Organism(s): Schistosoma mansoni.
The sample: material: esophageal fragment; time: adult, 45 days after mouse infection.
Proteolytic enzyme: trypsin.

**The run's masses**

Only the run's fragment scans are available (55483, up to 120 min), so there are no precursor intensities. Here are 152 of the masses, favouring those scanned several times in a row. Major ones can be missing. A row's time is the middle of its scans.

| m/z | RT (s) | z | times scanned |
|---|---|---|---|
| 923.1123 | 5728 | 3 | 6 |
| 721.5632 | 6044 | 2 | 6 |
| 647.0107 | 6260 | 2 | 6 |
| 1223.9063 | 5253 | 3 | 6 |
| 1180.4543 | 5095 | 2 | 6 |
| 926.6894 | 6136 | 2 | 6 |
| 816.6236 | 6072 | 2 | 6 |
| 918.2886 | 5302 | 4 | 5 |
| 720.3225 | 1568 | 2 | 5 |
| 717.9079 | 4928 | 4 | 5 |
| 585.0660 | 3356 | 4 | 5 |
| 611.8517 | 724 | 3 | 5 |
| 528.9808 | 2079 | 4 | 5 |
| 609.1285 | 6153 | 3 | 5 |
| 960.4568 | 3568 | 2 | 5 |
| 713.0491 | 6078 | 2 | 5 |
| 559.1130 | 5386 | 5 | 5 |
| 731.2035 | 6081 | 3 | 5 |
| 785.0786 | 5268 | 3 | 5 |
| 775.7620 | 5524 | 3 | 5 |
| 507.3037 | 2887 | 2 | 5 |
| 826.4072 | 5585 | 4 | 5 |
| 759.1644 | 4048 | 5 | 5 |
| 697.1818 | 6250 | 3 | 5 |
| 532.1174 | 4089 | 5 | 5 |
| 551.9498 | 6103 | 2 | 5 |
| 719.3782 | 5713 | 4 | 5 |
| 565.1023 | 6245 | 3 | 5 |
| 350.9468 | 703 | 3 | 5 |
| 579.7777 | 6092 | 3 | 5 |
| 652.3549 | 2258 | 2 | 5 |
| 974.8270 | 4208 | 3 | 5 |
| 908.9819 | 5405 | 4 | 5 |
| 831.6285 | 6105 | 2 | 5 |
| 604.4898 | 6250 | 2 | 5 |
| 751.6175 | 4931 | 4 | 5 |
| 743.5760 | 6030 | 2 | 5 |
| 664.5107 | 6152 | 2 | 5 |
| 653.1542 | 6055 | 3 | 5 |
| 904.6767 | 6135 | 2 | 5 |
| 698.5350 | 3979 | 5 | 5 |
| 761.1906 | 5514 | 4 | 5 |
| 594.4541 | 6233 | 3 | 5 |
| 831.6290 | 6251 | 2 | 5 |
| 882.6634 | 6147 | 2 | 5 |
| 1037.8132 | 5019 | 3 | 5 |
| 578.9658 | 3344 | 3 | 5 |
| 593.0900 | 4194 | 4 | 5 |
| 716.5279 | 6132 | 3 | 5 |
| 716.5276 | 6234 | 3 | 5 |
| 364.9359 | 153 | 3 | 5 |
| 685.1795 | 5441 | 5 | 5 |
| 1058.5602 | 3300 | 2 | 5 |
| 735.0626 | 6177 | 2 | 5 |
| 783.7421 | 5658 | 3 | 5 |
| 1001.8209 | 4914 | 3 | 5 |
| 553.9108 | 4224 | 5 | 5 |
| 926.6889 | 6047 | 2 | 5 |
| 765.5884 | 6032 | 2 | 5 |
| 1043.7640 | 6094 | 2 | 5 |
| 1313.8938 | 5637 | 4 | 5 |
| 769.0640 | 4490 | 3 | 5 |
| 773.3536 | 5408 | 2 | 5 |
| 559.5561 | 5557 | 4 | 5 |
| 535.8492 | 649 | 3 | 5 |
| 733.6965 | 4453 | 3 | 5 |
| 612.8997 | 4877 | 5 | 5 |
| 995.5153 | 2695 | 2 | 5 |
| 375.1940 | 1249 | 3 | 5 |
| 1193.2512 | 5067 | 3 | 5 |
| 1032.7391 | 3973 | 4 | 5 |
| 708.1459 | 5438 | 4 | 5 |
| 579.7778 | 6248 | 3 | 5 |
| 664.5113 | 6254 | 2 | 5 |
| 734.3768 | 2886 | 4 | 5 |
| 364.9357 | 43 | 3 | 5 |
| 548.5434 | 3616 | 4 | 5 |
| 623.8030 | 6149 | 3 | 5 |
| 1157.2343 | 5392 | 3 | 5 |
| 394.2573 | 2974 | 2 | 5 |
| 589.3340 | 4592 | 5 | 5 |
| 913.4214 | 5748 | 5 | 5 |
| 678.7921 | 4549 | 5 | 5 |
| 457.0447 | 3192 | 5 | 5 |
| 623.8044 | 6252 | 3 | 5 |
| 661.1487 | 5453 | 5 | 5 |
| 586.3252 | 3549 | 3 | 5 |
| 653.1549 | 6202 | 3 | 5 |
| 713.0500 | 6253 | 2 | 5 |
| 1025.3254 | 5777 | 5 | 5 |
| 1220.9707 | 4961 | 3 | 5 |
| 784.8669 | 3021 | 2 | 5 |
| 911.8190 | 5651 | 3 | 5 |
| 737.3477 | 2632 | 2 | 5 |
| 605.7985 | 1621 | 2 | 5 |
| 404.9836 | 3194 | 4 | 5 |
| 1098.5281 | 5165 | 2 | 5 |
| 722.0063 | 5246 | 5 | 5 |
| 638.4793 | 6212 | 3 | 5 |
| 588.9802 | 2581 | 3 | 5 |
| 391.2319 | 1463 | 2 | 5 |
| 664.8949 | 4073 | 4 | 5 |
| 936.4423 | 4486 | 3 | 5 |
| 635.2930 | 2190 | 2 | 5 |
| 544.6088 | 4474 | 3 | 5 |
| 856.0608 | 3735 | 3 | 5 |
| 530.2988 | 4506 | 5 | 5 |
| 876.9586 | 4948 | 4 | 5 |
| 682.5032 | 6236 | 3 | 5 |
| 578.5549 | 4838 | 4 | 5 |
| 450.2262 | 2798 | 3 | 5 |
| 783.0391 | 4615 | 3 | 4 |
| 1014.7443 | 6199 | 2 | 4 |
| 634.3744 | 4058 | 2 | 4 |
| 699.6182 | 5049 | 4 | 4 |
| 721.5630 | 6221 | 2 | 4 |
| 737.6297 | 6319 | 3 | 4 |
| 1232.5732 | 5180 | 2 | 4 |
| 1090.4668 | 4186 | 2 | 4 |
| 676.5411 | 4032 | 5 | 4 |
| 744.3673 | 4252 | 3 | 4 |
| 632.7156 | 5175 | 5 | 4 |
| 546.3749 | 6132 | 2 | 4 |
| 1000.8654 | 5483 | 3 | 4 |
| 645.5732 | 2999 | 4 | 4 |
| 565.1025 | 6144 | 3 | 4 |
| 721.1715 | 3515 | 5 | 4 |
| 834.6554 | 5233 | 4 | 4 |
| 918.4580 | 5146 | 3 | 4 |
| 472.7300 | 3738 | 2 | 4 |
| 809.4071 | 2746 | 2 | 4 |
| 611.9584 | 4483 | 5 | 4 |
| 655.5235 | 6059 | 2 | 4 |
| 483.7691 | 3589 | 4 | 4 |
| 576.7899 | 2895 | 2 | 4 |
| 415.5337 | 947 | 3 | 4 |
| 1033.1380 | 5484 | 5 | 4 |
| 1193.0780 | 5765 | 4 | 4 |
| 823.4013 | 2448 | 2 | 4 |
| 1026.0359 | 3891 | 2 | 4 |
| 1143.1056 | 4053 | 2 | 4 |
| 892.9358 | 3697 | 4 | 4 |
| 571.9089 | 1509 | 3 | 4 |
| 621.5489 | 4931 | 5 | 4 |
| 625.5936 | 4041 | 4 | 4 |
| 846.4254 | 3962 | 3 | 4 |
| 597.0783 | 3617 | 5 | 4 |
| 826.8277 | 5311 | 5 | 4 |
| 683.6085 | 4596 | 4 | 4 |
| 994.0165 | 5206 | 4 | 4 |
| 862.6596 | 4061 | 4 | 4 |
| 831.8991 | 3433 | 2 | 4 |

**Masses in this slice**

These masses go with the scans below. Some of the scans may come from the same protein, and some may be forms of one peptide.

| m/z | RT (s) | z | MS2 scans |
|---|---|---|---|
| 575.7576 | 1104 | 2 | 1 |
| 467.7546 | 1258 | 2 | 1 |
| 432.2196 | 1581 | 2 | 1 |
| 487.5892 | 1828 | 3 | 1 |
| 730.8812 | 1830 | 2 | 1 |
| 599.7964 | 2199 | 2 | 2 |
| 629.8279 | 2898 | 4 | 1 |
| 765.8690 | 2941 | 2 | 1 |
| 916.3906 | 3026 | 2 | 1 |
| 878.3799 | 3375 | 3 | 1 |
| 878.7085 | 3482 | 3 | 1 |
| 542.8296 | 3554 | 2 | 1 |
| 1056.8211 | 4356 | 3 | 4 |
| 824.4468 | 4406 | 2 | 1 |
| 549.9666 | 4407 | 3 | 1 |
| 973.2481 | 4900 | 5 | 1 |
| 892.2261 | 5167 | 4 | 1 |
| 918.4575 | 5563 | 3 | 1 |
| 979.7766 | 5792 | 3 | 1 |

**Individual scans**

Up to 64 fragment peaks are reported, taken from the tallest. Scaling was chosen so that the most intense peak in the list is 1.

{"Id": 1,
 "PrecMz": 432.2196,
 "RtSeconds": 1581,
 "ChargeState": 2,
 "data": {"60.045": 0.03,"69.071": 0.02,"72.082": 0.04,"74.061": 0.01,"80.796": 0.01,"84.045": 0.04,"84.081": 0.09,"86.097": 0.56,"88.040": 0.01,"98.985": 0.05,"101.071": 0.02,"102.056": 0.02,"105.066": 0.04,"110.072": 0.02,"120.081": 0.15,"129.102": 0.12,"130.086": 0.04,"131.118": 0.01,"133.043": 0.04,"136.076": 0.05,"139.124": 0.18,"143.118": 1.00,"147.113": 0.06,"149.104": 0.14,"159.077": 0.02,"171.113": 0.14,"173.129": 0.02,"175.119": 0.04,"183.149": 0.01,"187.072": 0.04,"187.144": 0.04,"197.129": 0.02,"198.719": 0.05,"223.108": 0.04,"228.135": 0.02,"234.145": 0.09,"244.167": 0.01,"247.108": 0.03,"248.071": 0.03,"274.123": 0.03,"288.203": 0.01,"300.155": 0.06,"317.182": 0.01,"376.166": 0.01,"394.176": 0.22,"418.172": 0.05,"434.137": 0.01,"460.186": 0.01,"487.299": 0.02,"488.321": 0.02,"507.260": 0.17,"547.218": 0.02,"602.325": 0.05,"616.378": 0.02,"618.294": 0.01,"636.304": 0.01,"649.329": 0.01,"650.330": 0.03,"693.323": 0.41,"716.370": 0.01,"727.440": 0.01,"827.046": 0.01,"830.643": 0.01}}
Possible identities:
#1 GIGEIC[Carbamidomethyl]SK, 0.99
Source protein: UPF0506 domain-containing protein (c18731_g1_i1, A0A146MG43)
Annotation: 143.118 a2, 86.097 imm L/I, 693.323 y6, 394.176 y3, 507.260 y4, 171.113 b2, 129.102 y1-H2O, 84.081 imm K-NH3, 234.145 y2, 300.155 internal IGE, 147.113 y1, 133.043 imm C(cam), 130.086 y1-NH3, 84.045 imm E-H2O, 187.072 internal GE, 60.045 imm S, 274.123 internal IC[Carbamidomethyl], 248.071 internal C[Carbamidomethyl]S, 228.135 b3, 102.056 imm E, 159.077 internal GE-CO, 460.186 internal GEIC[Carbamidomethyl], 636.304 y5, 376.166 y3-H2O, 618.294 y5-H2O

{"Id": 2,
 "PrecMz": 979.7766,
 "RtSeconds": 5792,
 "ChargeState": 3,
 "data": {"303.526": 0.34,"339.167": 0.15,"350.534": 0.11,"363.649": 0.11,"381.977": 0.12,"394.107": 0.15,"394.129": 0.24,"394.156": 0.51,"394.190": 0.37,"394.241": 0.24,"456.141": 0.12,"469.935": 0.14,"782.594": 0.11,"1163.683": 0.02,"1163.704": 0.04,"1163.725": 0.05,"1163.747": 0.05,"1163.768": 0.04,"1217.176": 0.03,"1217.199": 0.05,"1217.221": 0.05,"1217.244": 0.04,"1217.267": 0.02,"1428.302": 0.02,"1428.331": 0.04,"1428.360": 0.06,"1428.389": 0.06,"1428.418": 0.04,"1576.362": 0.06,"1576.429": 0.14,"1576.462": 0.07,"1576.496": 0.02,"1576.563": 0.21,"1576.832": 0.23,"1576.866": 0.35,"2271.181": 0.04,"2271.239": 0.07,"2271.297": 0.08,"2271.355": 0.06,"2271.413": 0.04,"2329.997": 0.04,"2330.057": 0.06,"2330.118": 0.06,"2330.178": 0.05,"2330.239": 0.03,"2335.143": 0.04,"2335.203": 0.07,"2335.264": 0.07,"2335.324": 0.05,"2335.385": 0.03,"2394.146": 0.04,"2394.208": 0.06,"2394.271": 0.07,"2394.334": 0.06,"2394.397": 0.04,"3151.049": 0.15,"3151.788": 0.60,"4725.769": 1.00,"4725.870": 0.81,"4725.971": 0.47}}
Possible identities: no confident match

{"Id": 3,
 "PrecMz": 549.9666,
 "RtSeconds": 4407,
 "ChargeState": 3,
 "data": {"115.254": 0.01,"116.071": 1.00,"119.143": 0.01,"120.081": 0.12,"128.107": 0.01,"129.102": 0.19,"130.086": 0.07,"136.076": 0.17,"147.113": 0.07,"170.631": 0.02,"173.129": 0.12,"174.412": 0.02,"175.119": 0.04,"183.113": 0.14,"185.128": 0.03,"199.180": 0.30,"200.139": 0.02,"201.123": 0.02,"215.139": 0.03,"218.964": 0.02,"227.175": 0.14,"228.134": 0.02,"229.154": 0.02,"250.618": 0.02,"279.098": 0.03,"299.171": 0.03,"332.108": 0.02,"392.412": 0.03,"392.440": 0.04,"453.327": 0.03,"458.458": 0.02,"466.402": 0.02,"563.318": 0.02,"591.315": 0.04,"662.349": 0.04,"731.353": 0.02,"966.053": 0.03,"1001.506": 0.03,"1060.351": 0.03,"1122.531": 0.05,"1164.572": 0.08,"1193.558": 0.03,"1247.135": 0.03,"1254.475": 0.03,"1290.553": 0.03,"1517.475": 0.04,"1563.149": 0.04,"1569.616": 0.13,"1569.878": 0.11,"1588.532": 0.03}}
Possible identities:
#1 ILTSDEVKDYLAAIP, 0.90
Source protein: Proteasome subunit alpha type (A0A3Q0KH81)
Annotation: 116.071 y1, 199.180 a2, 136.076 imm Y, 227.175 b2, 1164.572 b10, 215.139 internal LT, 1001.506 b9, 185.128 internal LA, 279.098 internal DY, 229.154 y2, 332.108 internal SDE

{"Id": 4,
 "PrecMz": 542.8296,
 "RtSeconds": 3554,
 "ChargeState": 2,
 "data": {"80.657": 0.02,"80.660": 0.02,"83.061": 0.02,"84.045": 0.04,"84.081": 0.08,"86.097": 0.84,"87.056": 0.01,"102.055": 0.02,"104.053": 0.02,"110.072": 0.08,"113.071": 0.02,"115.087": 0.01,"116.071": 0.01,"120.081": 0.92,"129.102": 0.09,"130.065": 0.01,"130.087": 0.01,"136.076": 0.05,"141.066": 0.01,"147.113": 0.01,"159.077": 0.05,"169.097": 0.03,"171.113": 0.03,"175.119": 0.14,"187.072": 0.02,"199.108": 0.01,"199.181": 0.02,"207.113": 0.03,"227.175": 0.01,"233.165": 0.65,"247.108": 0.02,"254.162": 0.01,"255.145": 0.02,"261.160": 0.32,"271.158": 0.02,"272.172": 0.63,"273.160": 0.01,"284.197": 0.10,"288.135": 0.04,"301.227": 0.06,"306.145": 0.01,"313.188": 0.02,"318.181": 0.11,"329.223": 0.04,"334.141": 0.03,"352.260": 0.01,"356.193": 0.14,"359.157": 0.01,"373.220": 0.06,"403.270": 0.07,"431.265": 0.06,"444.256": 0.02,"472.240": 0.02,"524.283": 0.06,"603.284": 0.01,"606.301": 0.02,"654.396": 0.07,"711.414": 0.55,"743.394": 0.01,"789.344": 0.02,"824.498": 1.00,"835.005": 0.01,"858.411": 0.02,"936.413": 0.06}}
Possible identities:
#1 FILGLPAPTR, 0.95
Source protein: Neuropeptide-Like Protein (G4VD53)
Annotation: 824.498 y8, 120.081 imm F, 86.097 imm L/I, 233.165 a2, 711.414 y7, 261.160 b2, 175.119 y1, 356.193 y3-NH3, 284.197 internal ILG, 654.396 y6, 403.270 a4, 373.220 y3, 431.265 b4, 524.283 y5-NH3, 171.113 internal LG, 169.097 internal PA, 444.256 y4, 271.158 y5²⁺, 199.181 internal IL-CO, 227.175 internal IL, 199.108 internal PT

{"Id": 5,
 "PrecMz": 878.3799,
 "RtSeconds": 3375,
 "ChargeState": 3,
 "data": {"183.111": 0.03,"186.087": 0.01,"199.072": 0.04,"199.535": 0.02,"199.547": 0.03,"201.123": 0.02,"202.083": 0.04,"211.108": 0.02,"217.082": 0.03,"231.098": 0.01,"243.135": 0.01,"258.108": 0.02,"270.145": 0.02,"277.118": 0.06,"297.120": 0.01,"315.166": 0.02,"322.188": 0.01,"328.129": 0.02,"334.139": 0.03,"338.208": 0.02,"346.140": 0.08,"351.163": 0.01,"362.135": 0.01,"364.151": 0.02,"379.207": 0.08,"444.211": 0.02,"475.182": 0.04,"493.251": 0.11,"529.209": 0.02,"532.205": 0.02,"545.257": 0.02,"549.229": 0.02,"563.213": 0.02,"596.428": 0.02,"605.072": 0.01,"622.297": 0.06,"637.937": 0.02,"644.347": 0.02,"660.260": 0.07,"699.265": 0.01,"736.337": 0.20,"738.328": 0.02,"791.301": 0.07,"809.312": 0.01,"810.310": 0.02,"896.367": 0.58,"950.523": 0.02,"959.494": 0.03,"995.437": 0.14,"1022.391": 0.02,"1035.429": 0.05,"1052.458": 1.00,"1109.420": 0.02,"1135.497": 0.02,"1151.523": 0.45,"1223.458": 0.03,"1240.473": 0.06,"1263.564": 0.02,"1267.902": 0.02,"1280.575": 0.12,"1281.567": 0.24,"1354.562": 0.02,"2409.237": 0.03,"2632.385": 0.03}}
Possible identities:
#1 ESFEGQMTESNIEVGVC[Carbamidomethyl]NENGFR, 0.99
Source protein: Proteasome subunit alpha type (A0A3Q0KH81)
Annotation: 1052.458 y9, 896.367 y7, 1151.523 y10, 736.337 y6, 995.437 y8, 1280.575 y11, 493.251 y4, 346.140 b3-H2O, 379.207 y3, 660.260 b6-H2O, 791.301 b7-H2O, 277.118 internal FE, 1240.473 b11, 622.297 y5, 1035.429 y9-NH3, 475.182 b4-H2O, 199.072 b2-H2O, 202.083 internal SN, 1223.458 b11-NH3, 334.139 internal FEG, 217.082 b2, 1135.497 y20²⁺, 364.151 b3, 1109.420 b10-NH3, 315.166 internal SNI, 532.205 b5-H2O, 444.211 internal ESNI, 243.135 internal IE, 186.087 internal GQ, 322.188 y2, 231.098 internal TE, 809.312 b7, 362.135 internal MTE

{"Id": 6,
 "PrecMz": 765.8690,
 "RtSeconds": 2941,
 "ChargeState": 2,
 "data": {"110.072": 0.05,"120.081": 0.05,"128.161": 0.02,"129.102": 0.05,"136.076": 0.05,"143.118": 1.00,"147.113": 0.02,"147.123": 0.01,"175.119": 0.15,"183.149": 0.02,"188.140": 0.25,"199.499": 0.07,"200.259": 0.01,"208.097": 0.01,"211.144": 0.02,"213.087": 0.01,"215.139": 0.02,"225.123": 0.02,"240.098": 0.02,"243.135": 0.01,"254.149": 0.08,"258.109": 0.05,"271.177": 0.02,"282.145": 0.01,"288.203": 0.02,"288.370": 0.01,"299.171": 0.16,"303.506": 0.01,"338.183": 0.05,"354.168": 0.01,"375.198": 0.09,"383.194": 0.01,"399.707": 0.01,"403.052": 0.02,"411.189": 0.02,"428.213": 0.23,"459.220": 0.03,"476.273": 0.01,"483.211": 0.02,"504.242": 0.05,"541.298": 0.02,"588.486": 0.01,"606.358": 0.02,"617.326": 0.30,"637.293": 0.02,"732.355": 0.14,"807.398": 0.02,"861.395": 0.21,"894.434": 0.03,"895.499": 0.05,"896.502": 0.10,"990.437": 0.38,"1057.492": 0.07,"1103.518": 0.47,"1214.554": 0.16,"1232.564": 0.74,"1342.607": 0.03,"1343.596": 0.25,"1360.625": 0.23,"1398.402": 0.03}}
Possible identities:
#1 GIGM[Oxidation]VYSGLSPDYR, 0.99
Source protein: Proteasome subunit alpha type (A0A3Q0KH81)
Annotation: 143.118 a2, 1343.596 y12-NH3, 1360.625 y12, 175.119 y1, 732.355 y6-H2O, 1057.492 y9, 338.183 y2, 136.076 imm Y, 1342.607 y12-H2O, 894.434 b9, 637.293 b6, 807.398 y7

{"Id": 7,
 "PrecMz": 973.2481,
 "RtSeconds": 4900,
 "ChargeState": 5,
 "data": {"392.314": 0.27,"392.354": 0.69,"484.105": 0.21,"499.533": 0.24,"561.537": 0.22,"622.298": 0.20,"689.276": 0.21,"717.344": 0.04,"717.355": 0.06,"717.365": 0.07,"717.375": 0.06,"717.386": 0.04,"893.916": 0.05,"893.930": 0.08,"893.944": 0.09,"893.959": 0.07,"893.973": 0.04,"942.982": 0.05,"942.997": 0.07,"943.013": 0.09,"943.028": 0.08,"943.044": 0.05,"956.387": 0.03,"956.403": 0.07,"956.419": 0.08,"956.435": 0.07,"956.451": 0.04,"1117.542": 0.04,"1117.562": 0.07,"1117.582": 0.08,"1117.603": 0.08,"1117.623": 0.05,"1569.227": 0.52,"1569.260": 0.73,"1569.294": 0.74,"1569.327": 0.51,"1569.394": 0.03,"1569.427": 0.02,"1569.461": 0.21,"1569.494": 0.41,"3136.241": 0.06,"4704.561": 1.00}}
Possible identities: none found

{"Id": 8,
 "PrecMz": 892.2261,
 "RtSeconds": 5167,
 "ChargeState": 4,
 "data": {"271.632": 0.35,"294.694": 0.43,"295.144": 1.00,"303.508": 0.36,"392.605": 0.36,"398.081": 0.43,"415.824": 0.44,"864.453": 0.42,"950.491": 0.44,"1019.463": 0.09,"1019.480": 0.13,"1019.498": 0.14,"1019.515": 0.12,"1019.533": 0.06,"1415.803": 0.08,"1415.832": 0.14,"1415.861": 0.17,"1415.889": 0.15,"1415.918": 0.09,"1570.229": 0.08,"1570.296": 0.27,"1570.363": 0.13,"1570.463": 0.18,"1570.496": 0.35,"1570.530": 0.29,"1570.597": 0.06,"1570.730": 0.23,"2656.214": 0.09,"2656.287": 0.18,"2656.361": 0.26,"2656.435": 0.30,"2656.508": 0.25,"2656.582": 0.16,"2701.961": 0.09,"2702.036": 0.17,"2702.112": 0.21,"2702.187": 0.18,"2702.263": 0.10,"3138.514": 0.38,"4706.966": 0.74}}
Possible identities: unknown

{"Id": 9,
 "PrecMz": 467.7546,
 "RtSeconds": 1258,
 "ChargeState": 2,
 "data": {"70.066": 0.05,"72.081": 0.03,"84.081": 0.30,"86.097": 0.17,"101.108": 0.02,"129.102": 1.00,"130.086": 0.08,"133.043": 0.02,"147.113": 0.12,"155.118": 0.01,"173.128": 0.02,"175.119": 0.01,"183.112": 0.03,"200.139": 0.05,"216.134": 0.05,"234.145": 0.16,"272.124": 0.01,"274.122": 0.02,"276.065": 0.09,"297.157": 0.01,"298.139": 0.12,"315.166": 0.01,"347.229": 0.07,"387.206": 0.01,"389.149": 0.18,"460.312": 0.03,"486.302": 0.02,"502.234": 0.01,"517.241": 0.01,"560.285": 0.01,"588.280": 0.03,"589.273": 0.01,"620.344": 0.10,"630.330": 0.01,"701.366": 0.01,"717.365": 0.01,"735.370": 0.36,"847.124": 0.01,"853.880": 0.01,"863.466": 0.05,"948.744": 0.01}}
Possible identities:
#1 AKDC[Carbamidomethyl]LLSK, 0.99
Source protein: GDNF domain-containing protein (A0A5K4F6R0)
Annotation: 129.102 y1-H2O, 735.370 y6, 84.081 imm K-NH3, 389.149 internal DC[Carbamidomethyl]L, 86.097 imm L/I, 234.145 y2, 147.113 y1, 298.139 b3-NH3, 620.344 y5, 276.065 internal DC[Carbamidomethyl], 130.086 y1-NH3, 347.229 y3, 863.466 y7, 200.139 b2, 216.134 y2-H2O, 183.112 b2-NH3, 588.280 b5, 460.312 y4, 101.108 imm K, 274.122 internal C[Carbamidomethyl]L, 133.043 imm C(cam), 502.234 internal DC[Carbamidomethyl]LL, 717.365 y6-H2O, 387.206 internal C[Carbamidomethyl]LL, 701.366 b6, 315.166 b3, 297.157 b3-H2O, 560.285 a5, 517.241 internal KDC[Carbamidomethyl]L

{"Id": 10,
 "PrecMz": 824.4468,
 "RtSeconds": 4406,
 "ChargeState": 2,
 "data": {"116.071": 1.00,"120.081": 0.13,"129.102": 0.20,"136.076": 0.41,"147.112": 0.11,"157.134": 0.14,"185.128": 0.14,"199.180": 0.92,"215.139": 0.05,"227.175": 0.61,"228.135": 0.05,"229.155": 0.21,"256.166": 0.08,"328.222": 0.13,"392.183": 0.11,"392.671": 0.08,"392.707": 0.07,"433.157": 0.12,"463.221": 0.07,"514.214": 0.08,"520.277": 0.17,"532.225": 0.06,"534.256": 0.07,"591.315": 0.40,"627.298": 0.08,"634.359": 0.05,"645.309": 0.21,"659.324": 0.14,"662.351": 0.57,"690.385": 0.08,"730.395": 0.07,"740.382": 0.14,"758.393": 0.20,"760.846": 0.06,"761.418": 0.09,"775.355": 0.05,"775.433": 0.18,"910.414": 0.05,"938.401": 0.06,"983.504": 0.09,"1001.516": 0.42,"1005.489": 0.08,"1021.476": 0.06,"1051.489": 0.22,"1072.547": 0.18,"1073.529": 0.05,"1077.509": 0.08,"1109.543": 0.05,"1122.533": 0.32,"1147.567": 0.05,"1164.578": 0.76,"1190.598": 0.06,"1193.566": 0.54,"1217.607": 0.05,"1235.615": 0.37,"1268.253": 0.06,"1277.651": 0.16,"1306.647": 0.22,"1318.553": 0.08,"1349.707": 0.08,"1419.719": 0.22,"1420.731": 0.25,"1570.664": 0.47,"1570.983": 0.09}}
Same neutral mass as scan 3, in a different charge state and at about the same time. Shared peaks include scan 3's b2, b9, b10, y1 and y2.
Possible identities:
#1 ILTSDEVKDYLAAIP, 0.99
Source protein: Proteasome subunit alpha type (A0A3Q0KH81)
Annotation: 116.071 y1, 199.180 a2, 1164.578 b10, 227.175 b2, 1001.516 b9, 136.076 imm Y, 229.155 y2, 758.393 b7, 520.277 internal KDYL, 1277.651 b11, 185.128 internal LA, 740.382 b7-H2O, 659.324 b6, 157.134 internal LA-CO, 328.222 b3, 433.157 internal TSDE, 392.183 internal DYL, 983.504 b9-H2O, 256.166 internal LAA, 730.395 a7, 463.221 internal DYLA, 215.139 internal LT

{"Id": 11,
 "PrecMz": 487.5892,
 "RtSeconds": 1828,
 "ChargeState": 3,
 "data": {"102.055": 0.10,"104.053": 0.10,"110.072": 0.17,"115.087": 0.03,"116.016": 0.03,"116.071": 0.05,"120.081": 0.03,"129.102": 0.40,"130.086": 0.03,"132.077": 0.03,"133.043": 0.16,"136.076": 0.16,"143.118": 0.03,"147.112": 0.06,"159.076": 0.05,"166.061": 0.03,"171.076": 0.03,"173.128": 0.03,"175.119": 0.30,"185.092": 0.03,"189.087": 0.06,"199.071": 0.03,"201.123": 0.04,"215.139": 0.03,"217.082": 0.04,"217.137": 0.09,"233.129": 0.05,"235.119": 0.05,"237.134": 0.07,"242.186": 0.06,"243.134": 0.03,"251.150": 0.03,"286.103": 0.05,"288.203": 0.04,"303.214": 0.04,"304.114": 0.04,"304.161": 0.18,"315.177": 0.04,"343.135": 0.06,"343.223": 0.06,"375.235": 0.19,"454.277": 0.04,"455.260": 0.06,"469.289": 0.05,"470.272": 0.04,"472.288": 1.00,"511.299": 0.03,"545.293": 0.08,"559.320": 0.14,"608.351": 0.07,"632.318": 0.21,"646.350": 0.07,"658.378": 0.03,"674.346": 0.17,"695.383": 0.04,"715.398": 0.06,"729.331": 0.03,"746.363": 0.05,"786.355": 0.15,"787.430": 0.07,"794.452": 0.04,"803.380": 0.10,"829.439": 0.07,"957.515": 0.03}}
Possible identities:
#1 LKSSELGNC[Carbamidomethyl]PSLR, 0.99
Source protein: GDNF domain-containing protein (A0A5K4F6R0)
Annotation: 472.288 y4, 175.119 y1, 632.318 y5, 375.235 y3, 133.043 imm C(cam), 786.355 y7-NH3, 803.380 y7, 102.055 imm E, 545.293 b5, 829.439 b8, 189.087 internal SE-CO, 455.260 y4-NH3, 242.186 b2, 715.398 b7, 746.363 y6, 286.103 internal SSE-H2O, 201.123 internal SL, 304.114 internal SSE, 454.277 y4-H2O, 217.082 internal SE, 288.203 y2, 215.139 internal EL-CO, 173.128 internal SL-CO, 243.134 internal EL, 658.378 b6, 185.092 internal PS, 199.071 internal SE-H2O, 729.331 y6-NH3

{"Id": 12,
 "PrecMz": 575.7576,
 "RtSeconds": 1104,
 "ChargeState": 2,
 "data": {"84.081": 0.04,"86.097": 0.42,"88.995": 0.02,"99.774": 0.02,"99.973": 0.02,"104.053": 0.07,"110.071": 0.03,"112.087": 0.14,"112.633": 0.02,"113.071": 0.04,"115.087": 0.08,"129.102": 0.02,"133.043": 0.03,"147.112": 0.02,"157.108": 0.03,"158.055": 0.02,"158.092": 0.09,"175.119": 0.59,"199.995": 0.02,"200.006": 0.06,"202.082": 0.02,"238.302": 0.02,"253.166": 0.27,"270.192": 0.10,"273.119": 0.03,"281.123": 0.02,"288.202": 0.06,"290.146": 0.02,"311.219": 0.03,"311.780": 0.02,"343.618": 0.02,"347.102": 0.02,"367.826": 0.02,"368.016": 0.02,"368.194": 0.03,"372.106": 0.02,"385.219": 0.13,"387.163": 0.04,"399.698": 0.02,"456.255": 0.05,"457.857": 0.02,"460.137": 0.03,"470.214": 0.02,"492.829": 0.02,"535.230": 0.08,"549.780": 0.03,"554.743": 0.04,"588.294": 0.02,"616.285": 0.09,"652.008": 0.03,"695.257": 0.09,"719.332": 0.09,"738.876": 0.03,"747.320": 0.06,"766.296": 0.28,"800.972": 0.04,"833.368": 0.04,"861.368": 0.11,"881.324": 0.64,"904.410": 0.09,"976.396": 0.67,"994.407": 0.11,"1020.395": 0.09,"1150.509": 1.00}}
Possible identities:
#1 LRDAC[Carbamidomethyl]MNDR, 0.99
Source protein: GDNF domain-containing protein (A0A5K4F6R0)
Annotation: 1150.509 precursor, 976.396 b8, 881.324 y7, 175.119 y1, 86.097 imm L/I, 766.296 y6, 253.166 b2-NH3, 112.087 imm R-NH3, 385.219 b3, 861.368 b7, 270.192 b2, 719.332 a6, 158.092 y1-NH3, 616.285 b5, 695.257 y5, 1020.395 y8-NH3, 535.230 y4, 104.053 imm M, 747.320 b6, 456.255 b4, 387.163 y3-NH3, 833.368 a7, 368.194 b3-NH3, 133.043 imm C(cam), 273.119 y2-NH3, 157.108 y1-H2O, 588.294 a5, 347.102 internal DAC[Carbamidomethyl], 290.146 y2

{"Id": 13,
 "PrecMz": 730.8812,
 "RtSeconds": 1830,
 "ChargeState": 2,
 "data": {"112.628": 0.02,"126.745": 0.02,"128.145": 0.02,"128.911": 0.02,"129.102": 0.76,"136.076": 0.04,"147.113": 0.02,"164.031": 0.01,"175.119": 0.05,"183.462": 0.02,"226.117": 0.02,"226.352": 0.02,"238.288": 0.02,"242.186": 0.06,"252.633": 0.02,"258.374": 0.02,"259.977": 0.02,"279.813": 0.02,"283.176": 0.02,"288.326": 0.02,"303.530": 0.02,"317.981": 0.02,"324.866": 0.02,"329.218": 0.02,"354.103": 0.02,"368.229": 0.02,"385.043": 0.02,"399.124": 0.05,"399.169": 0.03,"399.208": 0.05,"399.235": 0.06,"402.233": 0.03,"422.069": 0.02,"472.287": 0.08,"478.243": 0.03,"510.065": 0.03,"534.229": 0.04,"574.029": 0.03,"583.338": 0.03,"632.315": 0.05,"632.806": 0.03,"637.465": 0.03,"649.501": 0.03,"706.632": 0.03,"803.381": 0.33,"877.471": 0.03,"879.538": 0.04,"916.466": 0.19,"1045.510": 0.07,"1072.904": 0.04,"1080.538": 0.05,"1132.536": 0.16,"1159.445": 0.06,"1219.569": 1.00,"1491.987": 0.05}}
Same neutral mass as scan 11, at another charge and at about the same time. Shared peaks include that scan's b2, y1, y4, y5 and y7.
Possible identities:
#1 LKSSELGNC[Carbamidomethyl]PSLR, 0.99
Source protein: GDNF domain-containing protein (A0A5K4F6R0)
Annotation: 1219.569 y11, 803.381 y7, 916.466 y8, 1132.536 y10, 472.287 y4, 1045.510 y9, 242.186 b2, 632.315 y5, 175.119 y1, 329.218 b3

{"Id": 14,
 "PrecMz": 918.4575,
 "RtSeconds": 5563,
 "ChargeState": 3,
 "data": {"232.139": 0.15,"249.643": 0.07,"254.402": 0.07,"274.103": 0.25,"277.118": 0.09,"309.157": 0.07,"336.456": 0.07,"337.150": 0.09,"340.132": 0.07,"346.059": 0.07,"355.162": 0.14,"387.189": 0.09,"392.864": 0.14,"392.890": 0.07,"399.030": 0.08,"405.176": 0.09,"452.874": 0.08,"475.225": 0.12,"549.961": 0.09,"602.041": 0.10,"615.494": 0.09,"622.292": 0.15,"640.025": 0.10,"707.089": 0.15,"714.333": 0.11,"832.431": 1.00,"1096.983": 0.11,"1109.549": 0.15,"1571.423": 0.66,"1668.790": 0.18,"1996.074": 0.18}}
Possible identities:
#1 SDAILGATADAVGVFEQFEPIFQDGR, 0.90
Source protein: Predicted actin-bundling protein-like protein (G4LUM3)
Annotation: 832.431 y7, 274.103 b3, 1668.790 y14, 232.139 y2, 622.292 y5, 475.225 y4, 387.189 b4, 405.176 internal FEQ

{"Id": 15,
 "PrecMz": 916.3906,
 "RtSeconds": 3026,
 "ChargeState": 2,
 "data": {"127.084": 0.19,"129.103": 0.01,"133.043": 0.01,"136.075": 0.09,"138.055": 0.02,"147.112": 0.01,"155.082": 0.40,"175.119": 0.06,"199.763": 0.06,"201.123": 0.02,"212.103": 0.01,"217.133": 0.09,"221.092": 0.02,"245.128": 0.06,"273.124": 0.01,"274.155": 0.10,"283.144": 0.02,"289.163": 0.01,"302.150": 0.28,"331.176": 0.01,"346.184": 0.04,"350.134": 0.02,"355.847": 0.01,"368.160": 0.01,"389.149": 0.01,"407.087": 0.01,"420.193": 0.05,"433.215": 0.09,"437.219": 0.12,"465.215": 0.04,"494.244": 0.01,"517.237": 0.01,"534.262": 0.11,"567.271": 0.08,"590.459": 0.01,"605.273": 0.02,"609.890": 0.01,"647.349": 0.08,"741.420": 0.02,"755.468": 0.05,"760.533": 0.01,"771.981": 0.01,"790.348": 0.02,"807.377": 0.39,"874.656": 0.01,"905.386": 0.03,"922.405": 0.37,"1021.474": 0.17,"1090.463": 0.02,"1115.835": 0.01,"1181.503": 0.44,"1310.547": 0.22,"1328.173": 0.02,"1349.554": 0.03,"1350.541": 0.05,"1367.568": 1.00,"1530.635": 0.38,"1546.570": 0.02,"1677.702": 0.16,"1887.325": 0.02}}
Possible identities:
#1 GPFYGEC[Carbamidomethyl]VDC[Carbamidomethyl]LTSGNR, 0.99
Source protein: UPF0506 domain-containing protein (c18731_g1_i1, A0A146MG43)
Annotation: 1367.568 y12, 1181.503 y10, 155.082 b2, 807.377 y7, 1530.635 y13, 922.405 y8, 302.150 b3, 1310.547 y11, 127.084 a2, 1021.474 y9, 1677.702 y14, 437.219 a4, 534.262 y5, 274.155 a3, 217.133 internal PF-CO, 433.215 y4, 136.075 imm Y, 647.349 y6, 245.128 internal PF, 175.119 y1, 1350.541 y12-NH3, 346.184 y3, 465.215 b4, 905.386 y8-NH3, 1349.554 y12-H2O, 221.092 internal YG, 790.348 y7-NH3, 350.134 internal YGE, 368.160 internal FYG, 389.149 internal EC[Carbamidomethyl]V, 133.043 imm C(cam), 517.237 y5-NH3, 289.163 y2

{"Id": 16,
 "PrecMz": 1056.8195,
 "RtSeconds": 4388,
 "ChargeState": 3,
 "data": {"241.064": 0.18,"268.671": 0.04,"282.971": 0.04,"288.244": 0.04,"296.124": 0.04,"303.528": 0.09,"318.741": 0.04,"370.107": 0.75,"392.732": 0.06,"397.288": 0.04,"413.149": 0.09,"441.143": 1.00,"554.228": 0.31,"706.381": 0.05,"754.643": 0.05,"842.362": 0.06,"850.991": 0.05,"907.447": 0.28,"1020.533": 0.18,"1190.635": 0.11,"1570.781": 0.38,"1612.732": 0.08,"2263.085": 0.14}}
Possible identities: no confident match

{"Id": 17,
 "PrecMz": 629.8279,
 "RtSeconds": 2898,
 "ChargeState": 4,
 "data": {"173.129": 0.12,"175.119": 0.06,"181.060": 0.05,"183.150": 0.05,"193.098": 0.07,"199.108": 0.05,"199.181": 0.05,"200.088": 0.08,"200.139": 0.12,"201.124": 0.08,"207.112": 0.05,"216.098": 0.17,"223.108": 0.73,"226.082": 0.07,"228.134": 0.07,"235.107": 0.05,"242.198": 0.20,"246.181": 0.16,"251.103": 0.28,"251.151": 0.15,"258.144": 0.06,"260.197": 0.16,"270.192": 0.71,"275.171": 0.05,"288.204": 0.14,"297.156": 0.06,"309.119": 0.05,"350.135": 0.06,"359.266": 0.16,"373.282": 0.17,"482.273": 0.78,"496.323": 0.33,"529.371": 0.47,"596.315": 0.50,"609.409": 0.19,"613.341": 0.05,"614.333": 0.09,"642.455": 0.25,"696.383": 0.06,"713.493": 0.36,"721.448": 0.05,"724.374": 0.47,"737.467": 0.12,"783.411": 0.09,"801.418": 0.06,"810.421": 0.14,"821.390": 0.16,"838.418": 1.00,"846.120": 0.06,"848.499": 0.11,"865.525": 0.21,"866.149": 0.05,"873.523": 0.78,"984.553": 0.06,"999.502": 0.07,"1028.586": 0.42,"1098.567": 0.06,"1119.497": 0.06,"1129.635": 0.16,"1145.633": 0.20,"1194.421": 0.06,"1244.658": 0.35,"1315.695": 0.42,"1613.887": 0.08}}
Possible identities:
#1 RLPDNQNISYADTYQQLHLVK, 0.99
Source protein: Late endosomal/lysosomal adaptor and MAPK and MTOR activator 4 (G4V5W4)
Annotation: 838.418 b7, 482.273 b4, 223.108 internal SY-CO, 270.192 b2, 596.315 b5, 724.374 b6, 1315.695 y11, 1028.586 y8, 1244.658 y10, 496.323 y4, 251.103 internal SY, 865.525 y7, 242.198 a2, 609.409 y5, 1129.635 y9, 246.181 y2, 359.266 y3, 821.390 b7-NH3, 251.151 internal LH, 810.421 a7, 173.129 internal IS-CO, 737.467 y6, 200.139 internal NI-CO, 848.499 y7-NH3, 201.124 internal IS, 228.134 internal NI, 175.119 b3-H2O²⁺, 350.135 internal YAD, 696.383 a6, 207.112 internal YA-CO, 235.107 internal YA

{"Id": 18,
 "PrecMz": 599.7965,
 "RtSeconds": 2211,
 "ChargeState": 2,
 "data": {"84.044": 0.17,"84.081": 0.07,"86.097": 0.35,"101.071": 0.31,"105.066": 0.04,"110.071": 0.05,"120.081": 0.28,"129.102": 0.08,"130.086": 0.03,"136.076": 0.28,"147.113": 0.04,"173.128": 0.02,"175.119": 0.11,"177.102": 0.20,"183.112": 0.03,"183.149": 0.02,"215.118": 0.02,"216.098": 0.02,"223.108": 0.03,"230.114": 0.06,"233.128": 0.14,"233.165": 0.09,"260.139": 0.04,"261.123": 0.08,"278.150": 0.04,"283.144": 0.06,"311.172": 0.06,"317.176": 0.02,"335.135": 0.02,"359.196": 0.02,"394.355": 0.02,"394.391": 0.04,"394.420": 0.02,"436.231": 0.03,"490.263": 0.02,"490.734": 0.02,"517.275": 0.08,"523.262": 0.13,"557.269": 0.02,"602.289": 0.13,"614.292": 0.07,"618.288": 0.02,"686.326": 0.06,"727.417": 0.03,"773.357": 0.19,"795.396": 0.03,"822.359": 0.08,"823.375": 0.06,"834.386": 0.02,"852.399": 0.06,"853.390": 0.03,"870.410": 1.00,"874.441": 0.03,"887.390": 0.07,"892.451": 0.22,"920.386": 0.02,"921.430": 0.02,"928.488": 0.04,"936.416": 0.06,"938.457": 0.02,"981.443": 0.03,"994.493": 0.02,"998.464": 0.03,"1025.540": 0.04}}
Possible identities:
#1 LSQPSYSFNR, 0.99
Source protein: Neuropeptide-Like Protein (G4VD53)
Annotation: 870.410 y7, 86.097 imm L/I, 101.071 imm Q, 120.081 imm F, 136.076 imm Y, 773.357 y6, 84.044 imm Q-NH3, 523.262 y4, 175.119 y1, 852.399 y7-H2O, 311.172 b3-H2O, 686.326 y5, 183.112 b2-H2O, 436.231 y3, 853.390 y7-NH3, 981.443 y8-NH3, 998.464 y8, 490.734 y8-H2O²⁺, 173.128 a2, 216.098 internal SQ

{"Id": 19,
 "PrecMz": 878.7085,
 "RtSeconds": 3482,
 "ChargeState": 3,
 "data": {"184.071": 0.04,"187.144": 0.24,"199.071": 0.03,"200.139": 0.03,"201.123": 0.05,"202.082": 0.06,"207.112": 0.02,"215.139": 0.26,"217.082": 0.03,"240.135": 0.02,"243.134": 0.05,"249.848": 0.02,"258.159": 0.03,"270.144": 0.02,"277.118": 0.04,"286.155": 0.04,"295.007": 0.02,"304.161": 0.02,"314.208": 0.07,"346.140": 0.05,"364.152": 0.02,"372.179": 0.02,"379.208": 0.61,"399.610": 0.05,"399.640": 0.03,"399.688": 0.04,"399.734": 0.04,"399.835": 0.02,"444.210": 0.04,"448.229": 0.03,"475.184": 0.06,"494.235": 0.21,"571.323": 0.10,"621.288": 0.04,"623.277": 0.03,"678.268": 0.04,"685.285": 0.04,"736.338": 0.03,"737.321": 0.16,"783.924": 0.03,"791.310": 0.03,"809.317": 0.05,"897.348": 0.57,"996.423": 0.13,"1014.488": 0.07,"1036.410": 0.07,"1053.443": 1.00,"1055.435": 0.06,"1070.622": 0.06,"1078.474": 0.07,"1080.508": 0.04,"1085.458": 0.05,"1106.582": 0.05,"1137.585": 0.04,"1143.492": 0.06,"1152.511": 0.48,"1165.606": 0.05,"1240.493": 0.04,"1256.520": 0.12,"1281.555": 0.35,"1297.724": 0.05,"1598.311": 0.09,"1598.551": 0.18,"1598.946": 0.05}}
Relative to scan 5, the neutral mass is about 0.99 Da heavier. Shared peaks include scan 5's b2, b3, b7, b11 and y3. Shifted by that mass: that scan's y4 to 494.235, y5 to 623.277, y6 to 737.321, y7 to 897.348, y8 to 996.423.
Possible identities:
#1 ESFEGQMTESNIEVGVC[Carbamidomethyl]NEN[Deamidated]GFR, 0.99
Source protein: Proteasome subunit alpha type (A0A3Q0KH81)
Annotation: 1053.443 y9, 379.208 y3, 897.348 y7, 1152.511 y10, 1281.555 y11, 215.139 internal IE-CO, 494.235 y4, 737.321 y6, 996.423 y8, 1036.410 y9-NH3, 202.082 internal SN, 475.184 b4-H2O, 809.317 b7, 243.134 internal IE, 346.140 b3-H2O, 1240.493 b11, 184.071 internal SN-H2O, 444.210 internal ESNI, 277.118 internal FE, 678.268 b6, 623.277 y5, 217.082 b2, 791.310 b7-H2O, 199.071 b2-H2O, 364.152 b3

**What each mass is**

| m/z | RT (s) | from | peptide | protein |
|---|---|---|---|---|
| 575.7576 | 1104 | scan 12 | LRDAC[Carbamidomethyl]MNDR | GDNF domain-containing protein (A0A5K4F6R0) |
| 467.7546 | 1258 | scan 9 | AKDC[Carbamidomethyl]LLSK | GDNF domain-containing protein (A0A5K4F6R0) |
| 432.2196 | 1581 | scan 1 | GIGEIC[Carbamidomethyl]SK | UPF0506 domain-containing protein (A0A146MG43) |
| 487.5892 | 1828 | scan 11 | LKSSELGNC[Carbamidomethyl]PSLR | GDNF domain-containing protein (A0A5K4F6R0) |
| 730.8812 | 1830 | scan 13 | LKSSELGNC[Carbamidomethyl]PSLR | GDNF domain-containing protein (A0A5K4F6R0) |
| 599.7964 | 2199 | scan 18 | LSQPSYSFNR | Neuropeptide-Like Protein (G4VD53) |
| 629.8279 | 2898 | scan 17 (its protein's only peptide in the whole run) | RLPDNQNISYADTYQQLHLVK | Late endosomal/lysosomal adaptor and MAPK and MTOR activator 4 (G4V5W4) (rests on one peptide) |
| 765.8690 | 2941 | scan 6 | GIGM[Oxidation]VYSGLSPDYR | Proteasome subunit alpha type (A0A3Q0KH81) |
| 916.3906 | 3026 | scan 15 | GPFYGEC[Carbamidomethyl]VDC[Carbamidomethyl]LTSGNR | UPF0506 domain-containing protein (A0A146MG43) |
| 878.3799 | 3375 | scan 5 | ESFEGQMTESNIEVGVC[Carbamidomethyl]NENGFR | Proteasome subunit alpha type (A0A3Q0KH81) |
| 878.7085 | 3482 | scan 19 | ESFEGQMTESNIEVGVC[Carbamidomethyl]NEN[Deamidated]GFR | Proteasome subunit alpha type (A0A3Q0KH81) |
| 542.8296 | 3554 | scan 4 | FILGLPAPTR | Neuropeptide-Like Protein (G4VD53) |
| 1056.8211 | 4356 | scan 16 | unlabelled | - |
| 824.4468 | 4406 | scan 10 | ILTSDEVKDYLAAIP | Proteasome subunit alpha type (A0A3Q0KH81) |
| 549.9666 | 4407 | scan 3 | ILTSDEVKDYLAAIP | Proteasome subunit alpha type (A0A3Q0KH81) |
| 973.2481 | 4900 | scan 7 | unlabelled | - |
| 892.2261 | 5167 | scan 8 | unlabelled | - |
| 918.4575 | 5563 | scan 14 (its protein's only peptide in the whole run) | SDAILGATADAVGVFEQFEPIFQDGR | Predicted actin-bundling protein-like protein (G4LUM3) (rests on one peptide) |
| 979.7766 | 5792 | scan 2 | unlabelled | - |

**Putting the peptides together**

- Scans 1 and 15: 2 peptides of UPF0506 domain-containing protein (c18731_g1_i1, A0A146MG43). These scans cover residues 27-34 and 50-65 of its 85 residues.
- Scans 3, 5, 6, 10 and 19: 3 peptides of Proteasome subunit alpha type (A0A3Q0KH81). These scans cover residues 70-83 and 198-235 of its 235 residues.
- Scans 4 and 18: 2 peptides of Neuropeptide-Like Protein (G4VD53). These scans cover residues 51-60 and 115-124 of its 127 residues.
- Scans 9, 11, 12 and 13: 3 peptides of GDNF domain-containing protein (A0A5K4F6R0). These scans cover residues 46-54 and 60-80 of its 91 residues.